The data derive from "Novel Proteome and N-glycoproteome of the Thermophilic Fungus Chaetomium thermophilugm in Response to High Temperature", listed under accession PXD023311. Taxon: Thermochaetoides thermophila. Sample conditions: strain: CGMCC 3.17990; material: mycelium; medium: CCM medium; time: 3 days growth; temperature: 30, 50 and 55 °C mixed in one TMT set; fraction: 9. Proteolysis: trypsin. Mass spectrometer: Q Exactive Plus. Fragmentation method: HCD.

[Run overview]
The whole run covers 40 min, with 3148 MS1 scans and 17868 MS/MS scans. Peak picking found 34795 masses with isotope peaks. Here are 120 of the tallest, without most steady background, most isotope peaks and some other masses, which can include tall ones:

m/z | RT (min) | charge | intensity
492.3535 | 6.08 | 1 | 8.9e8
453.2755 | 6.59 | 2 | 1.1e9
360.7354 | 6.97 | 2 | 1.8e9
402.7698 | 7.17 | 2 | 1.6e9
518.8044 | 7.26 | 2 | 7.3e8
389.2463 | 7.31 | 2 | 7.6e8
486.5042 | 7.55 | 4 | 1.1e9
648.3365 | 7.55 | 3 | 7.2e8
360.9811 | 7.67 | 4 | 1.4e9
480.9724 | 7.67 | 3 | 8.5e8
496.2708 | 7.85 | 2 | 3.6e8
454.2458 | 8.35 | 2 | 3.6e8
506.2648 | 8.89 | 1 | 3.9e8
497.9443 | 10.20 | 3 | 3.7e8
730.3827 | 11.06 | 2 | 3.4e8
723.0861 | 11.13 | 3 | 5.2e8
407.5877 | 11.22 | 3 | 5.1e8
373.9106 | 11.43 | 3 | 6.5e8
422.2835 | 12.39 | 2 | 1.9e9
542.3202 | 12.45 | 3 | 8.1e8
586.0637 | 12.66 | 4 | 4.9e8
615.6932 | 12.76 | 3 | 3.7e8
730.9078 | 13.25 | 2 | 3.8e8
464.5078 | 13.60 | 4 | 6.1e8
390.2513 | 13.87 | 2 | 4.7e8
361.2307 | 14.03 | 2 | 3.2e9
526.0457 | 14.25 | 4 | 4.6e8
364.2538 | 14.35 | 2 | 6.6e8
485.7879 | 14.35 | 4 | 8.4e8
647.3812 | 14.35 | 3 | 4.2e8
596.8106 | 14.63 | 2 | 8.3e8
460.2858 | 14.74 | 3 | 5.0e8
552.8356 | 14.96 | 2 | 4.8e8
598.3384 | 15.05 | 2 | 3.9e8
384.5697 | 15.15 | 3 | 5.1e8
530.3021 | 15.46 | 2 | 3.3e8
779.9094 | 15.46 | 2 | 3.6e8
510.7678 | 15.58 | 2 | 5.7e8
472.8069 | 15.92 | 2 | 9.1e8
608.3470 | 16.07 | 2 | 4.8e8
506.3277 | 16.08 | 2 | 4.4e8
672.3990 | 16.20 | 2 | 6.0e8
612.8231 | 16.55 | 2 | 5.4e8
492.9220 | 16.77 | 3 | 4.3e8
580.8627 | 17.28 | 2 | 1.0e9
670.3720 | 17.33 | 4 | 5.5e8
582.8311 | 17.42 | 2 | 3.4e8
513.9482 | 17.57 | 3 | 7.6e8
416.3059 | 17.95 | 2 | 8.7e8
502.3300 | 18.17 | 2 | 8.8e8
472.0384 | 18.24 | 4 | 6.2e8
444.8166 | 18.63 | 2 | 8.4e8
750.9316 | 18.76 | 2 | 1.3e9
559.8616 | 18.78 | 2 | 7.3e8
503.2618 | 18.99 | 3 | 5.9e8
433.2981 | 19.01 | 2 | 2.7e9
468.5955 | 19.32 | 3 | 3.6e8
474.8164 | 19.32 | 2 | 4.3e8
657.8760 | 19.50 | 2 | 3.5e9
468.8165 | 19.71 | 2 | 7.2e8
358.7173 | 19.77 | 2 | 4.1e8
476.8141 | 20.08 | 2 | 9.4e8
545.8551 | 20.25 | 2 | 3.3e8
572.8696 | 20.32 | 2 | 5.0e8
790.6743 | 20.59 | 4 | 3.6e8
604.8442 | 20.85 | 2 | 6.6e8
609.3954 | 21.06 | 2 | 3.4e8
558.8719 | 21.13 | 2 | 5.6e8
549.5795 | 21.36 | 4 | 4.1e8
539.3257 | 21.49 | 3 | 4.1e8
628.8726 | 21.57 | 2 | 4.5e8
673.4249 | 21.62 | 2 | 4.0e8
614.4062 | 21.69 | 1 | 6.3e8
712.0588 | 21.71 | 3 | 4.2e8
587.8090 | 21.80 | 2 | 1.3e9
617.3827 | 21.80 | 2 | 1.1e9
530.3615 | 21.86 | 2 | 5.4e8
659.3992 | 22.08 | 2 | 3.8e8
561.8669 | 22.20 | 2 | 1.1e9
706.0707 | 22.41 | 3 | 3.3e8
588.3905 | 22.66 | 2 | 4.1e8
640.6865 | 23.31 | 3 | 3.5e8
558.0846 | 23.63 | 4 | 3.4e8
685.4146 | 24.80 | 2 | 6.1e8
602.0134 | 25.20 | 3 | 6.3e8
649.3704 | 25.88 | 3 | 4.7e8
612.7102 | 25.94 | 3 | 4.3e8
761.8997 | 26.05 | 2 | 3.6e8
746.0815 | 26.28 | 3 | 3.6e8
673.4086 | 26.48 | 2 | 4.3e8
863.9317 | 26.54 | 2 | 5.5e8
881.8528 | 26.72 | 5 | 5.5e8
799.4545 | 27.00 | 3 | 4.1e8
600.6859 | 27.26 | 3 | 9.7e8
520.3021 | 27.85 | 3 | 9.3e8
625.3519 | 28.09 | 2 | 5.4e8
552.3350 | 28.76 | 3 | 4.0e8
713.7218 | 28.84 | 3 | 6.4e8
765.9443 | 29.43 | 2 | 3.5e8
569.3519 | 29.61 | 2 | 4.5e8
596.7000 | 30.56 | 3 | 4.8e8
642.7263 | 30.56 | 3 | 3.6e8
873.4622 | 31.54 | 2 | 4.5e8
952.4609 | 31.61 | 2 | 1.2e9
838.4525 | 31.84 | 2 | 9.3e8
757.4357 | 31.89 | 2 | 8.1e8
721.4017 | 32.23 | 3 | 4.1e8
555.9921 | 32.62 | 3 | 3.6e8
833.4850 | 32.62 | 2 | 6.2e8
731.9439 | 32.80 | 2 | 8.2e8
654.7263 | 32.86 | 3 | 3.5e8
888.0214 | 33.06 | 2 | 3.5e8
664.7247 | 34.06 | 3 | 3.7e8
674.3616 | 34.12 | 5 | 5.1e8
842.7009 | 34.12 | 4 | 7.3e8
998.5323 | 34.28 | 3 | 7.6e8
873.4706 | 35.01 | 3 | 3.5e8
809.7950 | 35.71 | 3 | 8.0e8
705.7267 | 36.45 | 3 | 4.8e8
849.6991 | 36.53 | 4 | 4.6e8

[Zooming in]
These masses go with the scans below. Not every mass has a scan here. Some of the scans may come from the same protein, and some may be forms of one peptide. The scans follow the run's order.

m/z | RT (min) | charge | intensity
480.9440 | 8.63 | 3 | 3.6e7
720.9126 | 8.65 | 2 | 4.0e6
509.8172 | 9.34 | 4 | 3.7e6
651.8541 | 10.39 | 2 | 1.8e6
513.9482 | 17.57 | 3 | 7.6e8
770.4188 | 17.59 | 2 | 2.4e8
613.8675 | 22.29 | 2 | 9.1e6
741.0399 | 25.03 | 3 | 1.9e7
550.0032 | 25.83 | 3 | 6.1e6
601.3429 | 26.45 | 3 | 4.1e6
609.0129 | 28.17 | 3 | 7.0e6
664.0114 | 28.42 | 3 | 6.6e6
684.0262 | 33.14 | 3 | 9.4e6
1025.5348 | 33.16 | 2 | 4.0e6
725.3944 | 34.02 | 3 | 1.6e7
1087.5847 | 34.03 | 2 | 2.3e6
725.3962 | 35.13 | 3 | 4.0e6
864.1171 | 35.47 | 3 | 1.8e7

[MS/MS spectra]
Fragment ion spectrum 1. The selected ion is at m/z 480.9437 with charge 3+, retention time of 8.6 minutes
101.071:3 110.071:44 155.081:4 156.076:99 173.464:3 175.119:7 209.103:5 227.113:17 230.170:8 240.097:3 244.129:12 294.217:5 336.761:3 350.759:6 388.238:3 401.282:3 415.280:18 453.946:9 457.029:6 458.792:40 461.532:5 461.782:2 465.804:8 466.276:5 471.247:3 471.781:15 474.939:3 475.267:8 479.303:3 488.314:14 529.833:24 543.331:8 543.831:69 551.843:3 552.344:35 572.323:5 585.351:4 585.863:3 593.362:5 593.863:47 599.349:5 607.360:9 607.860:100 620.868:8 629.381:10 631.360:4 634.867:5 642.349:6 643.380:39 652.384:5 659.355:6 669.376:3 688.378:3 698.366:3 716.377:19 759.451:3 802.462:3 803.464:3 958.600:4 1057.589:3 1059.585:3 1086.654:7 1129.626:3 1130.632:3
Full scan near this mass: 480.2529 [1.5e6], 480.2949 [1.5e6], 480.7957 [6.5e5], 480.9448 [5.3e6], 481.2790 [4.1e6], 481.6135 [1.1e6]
Possible sequences:
- (+229.16)-K(+229.16)LEEQQAH: high, 99%
Annotated peaks: {"101.071": "immonium Q", "110.071": "immonium H", "156.076": "y1", "209.103": "y2-H2O", "227.113": "y2", "230.170": "intact tag", "294.217": "b1²⁺", "350.759": "b2²⁺", "415.280": "b3²⁺", "474.939": "prec-H2O³⁺", "475.267": "prec-NH3³⁺", "543.831": "b5²⁺", "599.349": "b6-NH3²⁺", "607.860": "b6²⁺", "634.867": "b7-NH3²⁺", "643.380": "b7²⁺", "958.600": "b4", "1086.654": "b5"}

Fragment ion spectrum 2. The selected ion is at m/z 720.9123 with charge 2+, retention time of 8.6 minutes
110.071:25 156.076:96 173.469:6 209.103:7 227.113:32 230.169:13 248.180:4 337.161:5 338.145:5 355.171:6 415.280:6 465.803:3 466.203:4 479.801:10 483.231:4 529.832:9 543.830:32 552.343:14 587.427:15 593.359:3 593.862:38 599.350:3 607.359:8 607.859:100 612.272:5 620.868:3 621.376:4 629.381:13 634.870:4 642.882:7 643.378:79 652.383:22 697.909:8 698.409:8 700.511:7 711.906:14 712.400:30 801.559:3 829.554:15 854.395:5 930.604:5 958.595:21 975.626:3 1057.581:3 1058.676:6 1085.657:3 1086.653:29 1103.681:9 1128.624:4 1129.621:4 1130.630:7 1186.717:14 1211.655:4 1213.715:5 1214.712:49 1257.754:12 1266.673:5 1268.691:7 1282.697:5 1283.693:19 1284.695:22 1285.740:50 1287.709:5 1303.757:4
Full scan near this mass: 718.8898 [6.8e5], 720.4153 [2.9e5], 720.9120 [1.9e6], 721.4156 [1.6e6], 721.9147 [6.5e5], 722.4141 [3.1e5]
Same neutral mass as scan 1, in a different charge state and at about the same time. Shared peaks include scan 1's b4, b5, b5²⁺, b6²⁺, b7²⁺, y1 and y2.
Possible sequences:
- (+229.16)-K(+229.16)LEEQQAH: high, 99%
Annotated peaks: {"110.071": "immonium H", "156.076": "y1", "209.103": "y2-H2O", "227.113": "y2", "230.169": "intact tag", "337.161": "y3-H2O", "338.145": "y3-NH3", "355.171": "y3", "466.203": "y4-NH3", "479.801": "b4²⁺", "483.231": "y4", "543.830": "b5²⁺", "587.427": "b1", "599.350": "b6-NH3²⁺", "607.859": "b6²⁺", "612.272": "y5", "634.870": "b7-NH3²⁺", "643.378": "b7²⁺", "700.511": "b2", "711.906": "prec-H2O²⁺", "712.400": "prec-NH3²⁺", "801.559": "a3", "829.554": "b3", "854.395": "y7", "930.604": "a4", "958.595": "b4", "1086.653": "b5", "1186.717": "a6", "1214.712": "b6", "1257.754": "a7", "1285.740": "b7"}

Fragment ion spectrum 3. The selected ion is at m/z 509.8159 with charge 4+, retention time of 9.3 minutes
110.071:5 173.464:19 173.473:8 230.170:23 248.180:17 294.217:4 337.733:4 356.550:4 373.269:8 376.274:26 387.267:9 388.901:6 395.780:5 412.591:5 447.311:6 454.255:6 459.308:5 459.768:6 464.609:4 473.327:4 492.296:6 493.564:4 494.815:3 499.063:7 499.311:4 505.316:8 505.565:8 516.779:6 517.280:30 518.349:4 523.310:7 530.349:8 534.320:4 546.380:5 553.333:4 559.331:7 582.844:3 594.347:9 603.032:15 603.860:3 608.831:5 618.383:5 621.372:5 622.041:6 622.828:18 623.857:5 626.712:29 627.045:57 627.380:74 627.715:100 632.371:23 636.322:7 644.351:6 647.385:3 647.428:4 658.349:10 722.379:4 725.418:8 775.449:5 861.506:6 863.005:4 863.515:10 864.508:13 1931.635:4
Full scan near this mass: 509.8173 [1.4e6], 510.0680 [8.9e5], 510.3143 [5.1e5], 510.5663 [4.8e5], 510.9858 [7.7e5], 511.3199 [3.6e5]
Possible sequences:
- (+229.16)-K(+229.16)SVGTGEEGK(+229.16)K(+229.16): high, 99%
Annotated peaks: {"230.170": "intact tag", "294.217": "b1²⁺", "337.733": "b2²⁺", "376.274": "y1", "387.267": "b3²⁺", "395.780": "y3²⁺", "494.815": "b6²⁺", "505.316": "prec-H2O⁴⁺", "505.565": "prec-NH3⁴⁺", "553.333": "y6²⁺", "559.331": "b7²⁺", "603.860": "y7²⁺", "623.857": "b8²⁺", "632.371": "y8²⁺", "725.418": "y10²⁺"}

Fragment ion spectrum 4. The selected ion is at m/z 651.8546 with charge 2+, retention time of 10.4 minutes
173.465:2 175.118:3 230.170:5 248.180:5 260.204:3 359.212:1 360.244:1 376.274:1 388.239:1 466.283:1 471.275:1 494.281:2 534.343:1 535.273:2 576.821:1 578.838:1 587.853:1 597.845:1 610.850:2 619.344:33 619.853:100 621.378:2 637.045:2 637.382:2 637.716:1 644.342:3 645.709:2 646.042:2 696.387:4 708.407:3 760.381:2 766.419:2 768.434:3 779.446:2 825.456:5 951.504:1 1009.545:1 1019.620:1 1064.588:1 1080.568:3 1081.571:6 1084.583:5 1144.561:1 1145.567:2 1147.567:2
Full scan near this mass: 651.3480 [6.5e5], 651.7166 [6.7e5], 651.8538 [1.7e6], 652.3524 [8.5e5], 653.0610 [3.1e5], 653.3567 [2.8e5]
Possible sequences:
- (+229.16)-GTM(+15.99)PQPSALR: fairly high, 90%
Annotated peaks: {"175.118": "y1", "230.170": "intact tag", "360.244": "a2", "388.239": "b2", "471.275": "b3-CH4SO", "535.273": "b3", "619.853": "prec-CH4SO²⁺", "696.387": "b5-CH4SO", "760.381": "b5", "768.434": "y7", "951.504": "b8-CH4SO", "1064.588": "b9-CH4SO"}

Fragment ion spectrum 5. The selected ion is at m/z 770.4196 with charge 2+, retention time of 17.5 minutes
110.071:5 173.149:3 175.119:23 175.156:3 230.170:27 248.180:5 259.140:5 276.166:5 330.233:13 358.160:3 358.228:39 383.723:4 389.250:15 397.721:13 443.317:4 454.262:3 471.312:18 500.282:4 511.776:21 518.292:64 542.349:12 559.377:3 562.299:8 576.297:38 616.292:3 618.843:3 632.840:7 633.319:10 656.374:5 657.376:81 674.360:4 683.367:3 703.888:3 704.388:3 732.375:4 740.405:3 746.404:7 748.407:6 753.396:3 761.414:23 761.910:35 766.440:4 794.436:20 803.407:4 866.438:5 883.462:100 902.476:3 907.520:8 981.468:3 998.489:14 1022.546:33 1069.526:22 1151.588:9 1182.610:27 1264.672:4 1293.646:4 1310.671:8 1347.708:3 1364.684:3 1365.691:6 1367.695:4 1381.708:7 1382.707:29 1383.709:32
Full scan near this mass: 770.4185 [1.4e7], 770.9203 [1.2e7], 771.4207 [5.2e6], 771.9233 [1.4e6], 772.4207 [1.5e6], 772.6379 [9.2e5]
Possible sequences:
- (+229.16)-QLADHIDEITR: high, 99%
Annotated peaks: {"110.071": "immonium H", "175.119": "y1", "230.170": "intact tag", "259.140": "y2-NH3", "276.166": "y2", "330.233": "a1", "358.160": "internal IDE", "358.228": "b1", "389.250": "y3", "397.721": "b5²⁺", "443.317": "a2", "454.262": "b6²⁺", "471.312": "b2", "500.282": "y4-H2O", "511.776": "b7²⁺", "518.292": "y4", "542.349": "b3", "576.297": "b8²⁺", "616.292": "y5-NH3", "632.840": "b9²⁺", "633.319": "y5", "657.376": "b4", "674.360": "b10-H2O²⁺", "683.367": "b10²⁺", "746.404": "y6", "761.414": "prec-H2O²⁺", "761.910": "prec-NH3²⁺", "766.440": "a5", "794.436": "b5", "866.438": "y7-NH3", "883.462": "y7", "907.520": "b6", "981.468": "y8-NH3", "998.489": "y8", "1022.546": "b7", "1069.526": "y9", "1151.588": "b8", "1182.610": "y10", "1264.672": "b9", "1347.708": "b10-H2O"}

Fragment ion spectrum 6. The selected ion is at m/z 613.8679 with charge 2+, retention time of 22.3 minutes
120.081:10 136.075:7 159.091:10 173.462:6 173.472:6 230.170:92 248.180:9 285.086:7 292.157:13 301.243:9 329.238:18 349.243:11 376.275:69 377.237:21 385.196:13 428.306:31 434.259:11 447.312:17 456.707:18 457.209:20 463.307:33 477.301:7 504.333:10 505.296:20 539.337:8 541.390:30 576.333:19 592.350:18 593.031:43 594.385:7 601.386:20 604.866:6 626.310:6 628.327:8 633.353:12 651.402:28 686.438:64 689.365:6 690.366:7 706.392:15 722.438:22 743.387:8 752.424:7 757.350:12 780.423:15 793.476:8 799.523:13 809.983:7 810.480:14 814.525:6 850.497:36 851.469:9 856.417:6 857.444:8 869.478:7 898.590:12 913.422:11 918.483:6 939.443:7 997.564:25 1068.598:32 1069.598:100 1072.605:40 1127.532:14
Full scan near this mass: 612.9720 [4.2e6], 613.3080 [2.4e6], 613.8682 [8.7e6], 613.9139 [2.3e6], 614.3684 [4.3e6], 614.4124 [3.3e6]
Possible sequences:
- (+229.16)-FGAAGFAK(+229.16): high, 99%
Annotated peaks: {"120.081": "immonium F", "230.170": "intact tag", "349.243": "a1", "376.275": "y1", "377.237": "b1", "434.259": "b2", "447.312": "y2", "477.301": "a3", "505.296": "b3", "576.333": "b4", "594.385": "y3", "604.866": "prec-H2O²⁺", "633.353": "b5", "651.402": "y4", "722.438": "y5", "752.424": "a6", "780.423": "b6", "793.476": "y6", "850.497": "y7"}

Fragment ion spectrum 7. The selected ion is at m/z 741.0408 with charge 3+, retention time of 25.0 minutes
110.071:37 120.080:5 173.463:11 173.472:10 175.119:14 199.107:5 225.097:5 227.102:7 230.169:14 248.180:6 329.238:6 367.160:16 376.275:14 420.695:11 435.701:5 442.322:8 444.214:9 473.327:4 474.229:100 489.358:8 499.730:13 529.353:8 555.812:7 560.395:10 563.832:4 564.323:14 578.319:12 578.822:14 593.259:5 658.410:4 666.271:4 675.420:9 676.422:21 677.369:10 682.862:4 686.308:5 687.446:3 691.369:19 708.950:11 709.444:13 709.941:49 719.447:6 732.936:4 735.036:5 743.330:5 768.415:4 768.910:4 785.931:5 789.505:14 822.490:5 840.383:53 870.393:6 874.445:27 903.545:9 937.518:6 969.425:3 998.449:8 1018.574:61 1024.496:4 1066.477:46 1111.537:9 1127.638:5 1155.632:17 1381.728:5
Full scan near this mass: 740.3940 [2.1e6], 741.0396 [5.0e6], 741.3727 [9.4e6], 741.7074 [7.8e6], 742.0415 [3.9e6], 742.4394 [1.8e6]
Possible sequences:
- (+229.16)-VLSFINDHPEPGPDPSDR: high, 99%
Annotated peaks: {"110.071": "immonium H", "120.080": "immonium F", "175.119": "y1", "199.107": "internal PE-CO", "227.102": "internal PE", "230.169": "intact tag", "329.238": "b1", "367.160": "internal PGPD", "420.695": "y8²⁺", "442.322": "b2", "474.229": "y4", "529.353": "b3", "578.319": "b8²⁺", "578.822": "b8²⁺ iso1", "593.259": "internal PEPGPD", "658.410": "b4-H2O", "676.422": "b4", "686.308": "y6", "691.369": "b10²⁺", "735.036": "prec-H2O³⁺", "743.330": "y7", "789.505": "b5", "840.383": "y8", "874.445": "b14²⁺", "903.545": "b6", "969.425": "y9", "1018.574": "b7", "1066.477": "y10", "1127.638": "a8", "1155.632": "b8", "1381.728": "b10"}

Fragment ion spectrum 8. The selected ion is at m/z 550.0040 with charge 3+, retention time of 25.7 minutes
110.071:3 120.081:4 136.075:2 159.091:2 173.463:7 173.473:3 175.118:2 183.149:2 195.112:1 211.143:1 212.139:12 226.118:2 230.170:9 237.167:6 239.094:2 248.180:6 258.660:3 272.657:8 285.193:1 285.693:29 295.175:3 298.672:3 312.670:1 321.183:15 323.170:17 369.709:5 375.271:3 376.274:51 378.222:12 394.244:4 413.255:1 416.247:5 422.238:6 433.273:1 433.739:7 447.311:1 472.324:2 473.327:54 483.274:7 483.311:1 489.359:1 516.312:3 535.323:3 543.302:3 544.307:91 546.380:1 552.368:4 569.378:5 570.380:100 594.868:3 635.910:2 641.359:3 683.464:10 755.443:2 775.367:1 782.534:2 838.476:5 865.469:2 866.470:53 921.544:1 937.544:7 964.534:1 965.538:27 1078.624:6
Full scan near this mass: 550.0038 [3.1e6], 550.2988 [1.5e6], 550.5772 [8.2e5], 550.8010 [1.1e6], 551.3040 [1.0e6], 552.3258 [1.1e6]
Possible sequences:
- (+229.16)-WQPPQVLPPK(+229.16): high, 99%
Annotated peaks: {"159.091": "immonium W", "183.149": "internal LP-CO", "195.112": "internal PP", "211.143": "internal LP", "226.118": "internal QP", "230.170": "intact tag", "237.167": "y2²⁺", "285.693": "y3²⁺", "323.170": "internal QPP", "376.274": "y1", "416.247": "b1", "422.238": "internal PPQV", "473.327": "y2", "516.312": "a2", "535.323": "internal PPQVL", "544.307": "b2", "552.368": "y3-H2O", "570.380": "y3", "641.359": "b3", "683.464": "y4", "782.534": "y5", "838.476": "a5", "866.470": "b5", "937.544": "a6", "965.538": "b6", "1078.624": "b7"}

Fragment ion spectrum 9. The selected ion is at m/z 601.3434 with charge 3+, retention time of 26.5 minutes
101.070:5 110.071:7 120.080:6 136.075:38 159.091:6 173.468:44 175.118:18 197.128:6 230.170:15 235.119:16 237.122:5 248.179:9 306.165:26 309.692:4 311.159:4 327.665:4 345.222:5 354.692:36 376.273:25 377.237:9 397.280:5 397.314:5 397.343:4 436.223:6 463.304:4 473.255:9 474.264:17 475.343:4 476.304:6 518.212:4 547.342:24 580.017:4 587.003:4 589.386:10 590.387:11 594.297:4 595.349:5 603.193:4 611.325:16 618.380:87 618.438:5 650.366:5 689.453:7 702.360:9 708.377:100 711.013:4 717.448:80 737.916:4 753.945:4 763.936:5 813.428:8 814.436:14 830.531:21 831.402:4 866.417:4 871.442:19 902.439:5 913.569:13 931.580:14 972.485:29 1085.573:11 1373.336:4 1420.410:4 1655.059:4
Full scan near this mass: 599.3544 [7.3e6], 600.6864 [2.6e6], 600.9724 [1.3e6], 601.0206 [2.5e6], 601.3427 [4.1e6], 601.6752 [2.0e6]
Possible sequences:
- (+229.16)-FVAAVLTYPHEVAR: high, 99%
Annotated peaks: {"110.071": "immonium H", "120.080": "immonium F", "136.075": "immonium Y", "175.118": "y1", "230.170": "intact tag", "235.119": "internal PH", "306.165": "y5²⁺", "345.222": "y3", "354.692": "y6²⁺", "377.237": "b1", "436.223": "y7²⁺", "474.264": "y4", "476.304": "b2", "547.342": "b3", "590.387": "a4", "594.297": "y5-NH3", "611.325": "y5", "618.380": "b4", "689.453": "a5", "708.377": "y6", "717.448": "b5", "830.531": "b6", "871.442": "y7", "913.569": "b7-H2O", "931.580": "b7", "972.485": "y8", "1085.573": "y9"}

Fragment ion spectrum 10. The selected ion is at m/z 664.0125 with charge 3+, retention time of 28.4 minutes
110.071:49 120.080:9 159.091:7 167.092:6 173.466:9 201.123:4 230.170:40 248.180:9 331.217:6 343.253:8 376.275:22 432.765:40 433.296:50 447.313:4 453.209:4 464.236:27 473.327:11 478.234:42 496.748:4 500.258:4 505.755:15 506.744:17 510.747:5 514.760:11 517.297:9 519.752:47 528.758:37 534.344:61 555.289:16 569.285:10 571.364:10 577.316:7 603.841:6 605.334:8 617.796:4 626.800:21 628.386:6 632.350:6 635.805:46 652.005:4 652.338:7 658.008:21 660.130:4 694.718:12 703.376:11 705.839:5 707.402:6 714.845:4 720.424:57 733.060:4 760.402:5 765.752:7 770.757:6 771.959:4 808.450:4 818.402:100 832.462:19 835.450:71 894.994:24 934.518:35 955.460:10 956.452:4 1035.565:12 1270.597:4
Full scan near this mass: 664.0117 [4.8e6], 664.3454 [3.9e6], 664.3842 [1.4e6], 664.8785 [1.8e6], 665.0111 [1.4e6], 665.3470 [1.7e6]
Possible sequences:
- (+229.16)-TWWDHTVDWTGK(+229.16): high, 99%
Annotated peaks: {"110.071": "immonium H", "159.091": "immonium W", "201.123": "internal TV", "230.170": "intact tag", "331.217": "b1", "376.275": "y1", "433.296": "y2", "453.209": "internal DHTV", "478.234": "b5²⁺", "517.297": "b2", "519.752": "b6-H2O²⁺", "528.758": "b6²⁺", "534.344": "y3", "569.285": "b7-H2O²⁺", "626.800": "b8-H2O²⁺", "635.805": "b8²⁺", "658.008": "prec-H2O³⁺", "703.376": "b3", "720.424": "y4", "818.402": "b4", "835.450": "y5", "934.518": "y6", "955.460": "b5", "1035.565": "y7", "1270.597": "b8"}

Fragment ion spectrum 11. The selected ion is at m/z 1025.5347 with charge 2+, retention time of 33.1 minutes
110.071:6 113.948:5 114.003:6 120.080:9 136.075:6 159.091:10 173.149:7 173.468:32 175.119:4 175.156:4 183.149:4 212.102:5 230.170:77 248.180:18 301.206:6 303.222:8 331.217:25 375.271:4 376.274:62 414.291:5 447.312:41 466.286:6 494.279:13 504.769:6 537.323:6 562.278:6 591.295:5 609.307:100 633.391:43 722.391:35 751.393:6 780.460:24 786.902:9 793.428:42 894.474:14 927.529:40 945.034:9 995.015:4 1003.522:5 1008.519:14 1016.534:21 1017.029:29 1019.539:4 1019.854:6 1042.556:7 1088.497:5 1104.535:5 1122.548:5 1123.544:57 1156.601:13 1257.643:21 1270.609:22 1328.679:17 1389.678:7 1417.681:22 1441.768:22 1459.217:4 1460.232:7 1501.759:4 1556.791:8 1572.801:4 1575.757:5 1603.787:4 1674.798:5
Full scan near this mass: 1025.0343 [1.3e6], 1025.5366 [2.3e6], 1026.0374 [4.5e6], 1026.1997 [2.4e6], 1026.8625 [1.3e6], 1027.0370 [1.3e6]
Possible sequences:
- (+229.16)-TYDLATNDFFWAK(+229.16): high, 99%
Annotated peaks: {"120.080": "immonium F", "136.075": "immonium Y", "159.091": "immonium W", "230.170": "intact tag", "303.222": "a1", "331.217": "b1", "376.274": "y1", "447.312": "y2", "466.286": "a2", "494.279": "b2", "591.295": "b3-H2O", "609.307": "b3", "633.391": "y3", "722.391": "b4", "780.460": "y4", "793.428": "b5", "894.474": "b6", "927.529": "y5", "1008.519": "b7", "1016.534": "prec-H2O²⁺", "1017.029": "prec-NH3²⁺", "1042.556": "y6", "1123.544": "b8", "1156.601": "y7", "1257.643": "y8", "1270.609": "b9", "1328.679": "y9", "1389.678": "a10", "1417.681": "b10", "1441.768": "y10", "1556.791": "y11", "1674.798": "b12"}

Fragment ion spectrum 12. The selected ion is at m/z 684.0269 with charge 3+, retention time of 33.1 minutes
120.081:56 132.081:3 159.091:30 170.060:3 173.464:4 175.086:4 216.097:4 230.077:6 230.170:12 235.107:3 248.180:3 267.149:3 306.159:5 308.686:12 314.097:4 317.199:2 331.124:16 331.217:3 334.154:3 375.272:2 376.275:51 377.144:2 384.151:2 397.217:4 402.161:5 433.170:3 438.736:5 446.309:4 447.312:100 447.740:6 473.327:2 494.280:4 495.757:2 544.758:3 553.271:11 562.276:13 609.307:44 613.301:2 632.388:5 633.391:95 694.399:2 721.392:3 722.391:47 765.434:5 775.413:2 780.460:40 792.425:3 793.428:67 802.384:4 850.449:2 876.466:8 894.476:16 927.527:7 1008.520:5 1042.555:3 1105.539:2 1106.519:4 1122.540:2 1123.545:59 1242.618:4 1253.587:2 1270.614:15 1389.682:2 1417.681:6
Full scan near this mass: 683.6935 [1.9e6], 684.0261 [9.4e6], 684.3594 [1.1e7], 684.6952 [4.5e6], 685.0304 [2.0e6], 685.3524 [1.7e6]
The same neutral mass as scan 11, in a different charge state and at about the same time. Recurring here: that scan's b9, b10, y1, y2, y3, y4, y5 and y6.
Possible sequences:
- (+229.16)-TYDLATNDFFWAK(+229.16): high, 99%
Annotated peaks: {"120.081": "immonium F", "159.091": "immonium W", "216.097": "internal TN", "230.077": "internal ND", "230.170": "intact tag", "306.159": "internal FW-CO", "308.686": "y3-NH3²⁺", "317.199": "y3²⁺", "331.124": "internal TND", "331.217": "b1", "334.154": "internal FW", "376.275": "y1", "377.144": "internal NDF", "402.161": "internal ATND", "447.312": "y2", "494.280": "b2", "609.307": "b3", "633.391": "y3", "694.399": "a4", "721.392": "y10²⁺", "722.391": "b4", "765.434": "a5", "775.413": "b5-H2O", "780.460": "y4", "793.428": "b5", "876.466": "b6-H2O", "894.476": "b6", "927.527": "y5", "1008.520": "b7", "1042.555": "y6", "1105.539": "b8-H2O", "1106.519": "b8-NH3", "1123.545": "b8", "1242.618": "a9", "1253.587": "b9-NH3", "1270.614": "b9", "1389.682": "a10", "1417.681": "b10"}

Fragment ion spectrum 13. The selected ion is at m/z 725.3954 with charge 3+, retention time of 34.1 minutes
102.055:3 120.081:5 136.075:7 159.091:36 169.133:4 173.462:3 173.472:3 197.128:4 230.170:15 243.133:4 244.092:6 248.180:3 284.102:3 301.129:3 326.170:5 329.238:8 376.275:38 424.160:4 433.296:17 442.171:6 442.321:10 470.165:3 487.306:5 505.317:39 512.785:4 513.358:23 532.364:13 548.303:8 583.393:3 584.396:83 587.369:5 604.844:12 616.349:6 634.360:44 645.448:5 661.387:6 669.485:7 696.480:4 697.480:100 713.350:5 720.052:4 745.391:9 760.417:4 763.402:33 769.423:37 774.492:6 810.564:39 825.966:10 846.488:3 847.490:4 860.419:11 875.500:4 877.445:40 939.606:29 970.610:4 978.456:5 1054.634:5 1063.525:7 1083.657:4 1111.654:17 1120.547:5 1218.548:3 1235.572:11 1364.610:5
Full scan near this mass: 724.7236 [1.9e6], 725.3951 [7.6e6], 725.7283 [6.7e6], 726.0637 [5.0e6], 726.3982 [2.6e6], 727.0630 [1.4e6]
Possible sequences:
- (+229.16)-VLAAILEN(+0.98)GWNEEEK(+229.16): high, 99%
Annotated peaks: {"102.055": "immonium E", "159.091": "immonium W", "230.170": "intact tag", "243.133": "internal LE", "244.092": "internal NE", "301.129": "internal WN", "329.238": "b1", "376.275": "y1", "442.321": "b2", "487.306": "y2-H2O", "505.317": "y2", "513.358": "b3", "584.396": "b4", "616.349": "y3-H2O", "634.360": "y3", "669.485": "a5", "697.480": "b5", "745.391": "y4-H2O", "763.402": "y4", "810.564": "b6", "860.419": "y5-NH3", "877.445": "y5", "939.606": "b7", "1054.634": "b8", "1063.525": "y6", "1083.657": "a9", "1111.654": "b9", "1120.547": "y7", "1218.548": "y8-NH3", "1235.572": "y8", "1364.610": "y9"}

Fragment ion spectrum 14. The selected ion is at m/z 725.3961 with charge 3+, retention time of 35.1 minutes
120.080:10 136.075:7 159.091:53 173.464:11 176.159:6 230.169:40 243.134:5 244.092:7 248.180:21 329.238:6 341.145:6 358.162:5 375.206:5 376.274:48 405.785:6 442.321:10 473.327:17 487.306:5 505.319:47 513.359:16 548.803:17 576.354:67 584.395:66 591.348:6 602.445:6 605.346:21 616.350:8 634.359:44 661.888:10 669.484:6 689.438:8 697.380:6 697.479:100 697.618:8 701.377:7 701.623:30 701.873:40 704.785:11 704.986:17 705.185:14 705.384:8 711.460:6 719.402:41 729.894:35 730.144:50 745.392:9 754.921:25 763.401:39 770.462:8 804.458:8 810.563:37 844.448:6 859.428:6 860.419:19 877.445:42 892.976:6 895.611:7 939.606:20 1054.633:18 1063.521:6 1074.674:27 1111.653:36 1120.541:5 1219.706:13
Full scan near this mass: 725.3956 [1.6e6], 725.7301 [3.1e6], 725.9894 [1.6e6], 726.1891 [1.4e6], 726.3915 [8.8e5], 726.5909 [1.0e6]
The same precursor as scan 13. Shared peaks include scan 13's b9, y1, y2, y3, y4, y5, y6 and y7.
Possible sequences:
- (+229.16)-VLAAILEN(+0.98)GWNEEEK(+229.16): high, 99%
Annotated peaks: {"159.091": "immonium W", "230.169": "intact tag", "243.134": "internal LE", "244.092": "internal NE", "329.238": "b1", "358.162": "internal LEN(+0.98)", "376.274": "y1", "442.321": "b2", "487.306": "y2-H2O", "505.319": "y2", "513.359": "b3", "584.395": "b4", "616.350": "y3-H2O", "634.359": "y3", "669.484": "a5", "697.479": "b5", "745.392": "y4-H2O", "763.401": "y4", "810.563": "b6", "859.428": "y5-H2O", "860.419": "y5-NH3", "877.445": "y5", "939.606": "b7", "1054.633": "b8", "1063.521": "y6", "1111.653": "b9", "1120.541": "y7"}

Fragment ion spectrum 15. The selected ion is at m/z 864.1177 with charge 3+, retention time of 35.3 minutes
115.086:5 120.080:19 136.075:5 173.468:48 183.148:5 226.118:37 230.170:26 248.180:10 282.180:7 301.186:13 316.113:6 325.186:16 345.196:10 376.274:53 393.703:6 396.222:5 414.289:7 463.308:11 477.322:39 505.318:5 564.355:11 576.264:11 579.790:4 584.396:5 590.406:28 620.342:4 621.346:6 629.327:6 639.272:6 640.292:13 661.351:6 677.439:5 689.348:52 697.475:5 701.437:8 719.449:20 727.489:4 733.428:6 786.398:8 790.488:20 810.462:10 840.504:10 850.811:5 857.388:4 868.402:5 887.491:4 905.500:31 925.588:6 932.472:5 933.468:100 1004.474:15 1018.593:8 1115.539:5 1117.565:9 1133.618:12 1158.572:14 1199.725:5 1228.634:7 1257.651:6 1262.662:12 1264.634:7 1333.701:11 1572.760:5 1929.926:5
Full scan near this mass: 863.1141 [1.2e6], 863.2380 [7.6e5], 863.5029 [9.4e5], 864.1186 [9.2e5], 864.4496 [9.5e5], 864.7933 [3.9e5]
Possible sequences:
- (+229.16)-N(+0.98)AC(+57.02)LPFPQVAEDIDAELTK(+229.16): high, 99%
Annotated peaks: {"120.080": "immonium F", "226.118": "internal PQ", "230.170": "intact tag", "316.113": "internal AED", "325.186": "internal PQV", "345.196": "b1", "376.274": "y1", "396.222": "internal PQVA", "477.322": "y2", "576.264": "b3", "590.406": "y3", "640.292": "internal PQVAED", "661.351": "a4", "689.348": "b4", "701.437": "y4-H2O", "719.449": "y4", "786.398": "b5", "790.488": "y5", "933.468": "b6", "1018.593": "y7", "1133.618": "y8", "1158.572": "b8", "1257.651": "b9", "1262.662": "y9", "1333.701": "y10", "1572.760": "b12"}

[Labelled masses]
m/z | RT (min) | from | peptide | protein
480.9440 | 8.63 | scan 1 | (+229.16)-K(+229.16)LEEQQAH | ATPase inhibitor, mitochondrial (G0SBQ4)
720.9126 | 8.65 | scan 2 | (+229.16)-K(+229.16)LEEQQAH | ATPase inhibitor, mitochondrial (G0SBQ4)
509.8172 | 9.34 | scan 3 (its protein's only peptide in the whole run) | (+229.16)-K(+229.16)SVGTGEEGK(+229.16)K(+229.16) | Putative peroxisomal membrane protein (G0RYM3) (rests on one peptide)
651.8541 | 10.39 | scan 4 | (+229.16)-GTM(+15.99)PQPSALR | Uncharacterized protein (G0SE67)
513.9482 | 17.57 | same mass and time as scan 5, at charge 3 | (+229.16)-QLADHIDEITR | ATPase inhibitor, mitochondrial (G0SBQ4)
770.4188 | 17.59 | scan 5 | (+229.16)-QLADHIDEITR | ATPase inhibitor, mitochondrial (G0SBQ4)
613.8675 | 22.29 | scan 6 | (+229.16)-FGAAGFAK(+229.16) | Mitochondrial carrier protein rim2-like protein (G0S0X4)
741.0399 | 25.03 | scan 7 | (+229.16)-VLSFINDHPEPGPDPSDR | serine--tRNA ligase (G0RYP4)
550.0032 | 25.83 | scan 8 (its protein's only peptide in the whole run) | (+229.16)-WQPPQVLPPK(+229.16) | Carboxylic ester hydrolase (G0S4V4) (rests on one peptide)
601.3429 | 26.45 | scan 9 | (+229.16)-FVAAVLTYPHEVAR | Mitochondrial carrier protein rim2-like protein (G0S0X4)
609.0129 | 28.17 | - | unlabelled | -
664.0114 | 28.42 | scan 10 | (+229.16)-TWWDHTVDWTGK(+229.16) | Mitochondrial carrier protein rim2-like protein (G0S0X4)
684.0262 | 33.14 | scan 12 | (+229.16)-TYDLATNDFFWAK(+229.16) | Uncharacterized protein (G0SE67)
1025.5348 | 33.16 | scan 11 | (+229.16)-TYDLATNDFFWAK(+229.16) | Uncharacterized protein (G0SE67)
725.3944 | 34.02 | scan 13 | (+229.16)-VLAAILEN(+0.98)GWNEEEK(+229.16) | serine--tRNA ligase (G0RYP4)
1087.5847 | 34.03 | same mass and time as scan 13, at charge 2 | (+229.16)-VLAAILEN(+0.98)GWNEEEK(+229.16) | serine--tRNA ligase (G0RYP4)
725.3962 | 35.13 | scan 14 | (+229.16)-VLAAILEN(+0.98)GWNEEEK(+229.16) | serine--tRNA ligase (G0RYP4)
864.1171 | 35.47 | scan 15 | (+229.16)-N(+0.98)AC(+57.02)LPFPQVAEDIDAELTK(+229.16) | Uncharacterized protein (G0SE67)

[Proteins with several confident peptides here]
- Scans 1, 2 and 5: 2 peptides of ATPase inhibitor, mitochondrial (CTHT_0054400, G0SBQ4, Chaetomium thermophilum). These scans cover residues 71-78 and 81-91 of its 98 residues.
- Scans 4, 11, 12 and 15: 3 peptides of Uncharacterized protein (CTHT_0062650, G0SE67, Chaetomium thermophilum). These scans cover residues 323-354 and 609-618 of its 716 residues.
- Scans 6, 9 and 10: 3 peptides of Mitochondrial carrier protein rim2-like protein (CTHT_0011570, G0S0X4, Chaetomium thermophilum). These scans cover residues 282-315 of its 382 residues.
- Scans 7, 13 and 14: 2 peptides of serine--tRNA ligase (CTHT_0007410, G0RYP4, Chaetomium thermophilum). These scans cover residues 208-225 and 498-512 of its 535 residues.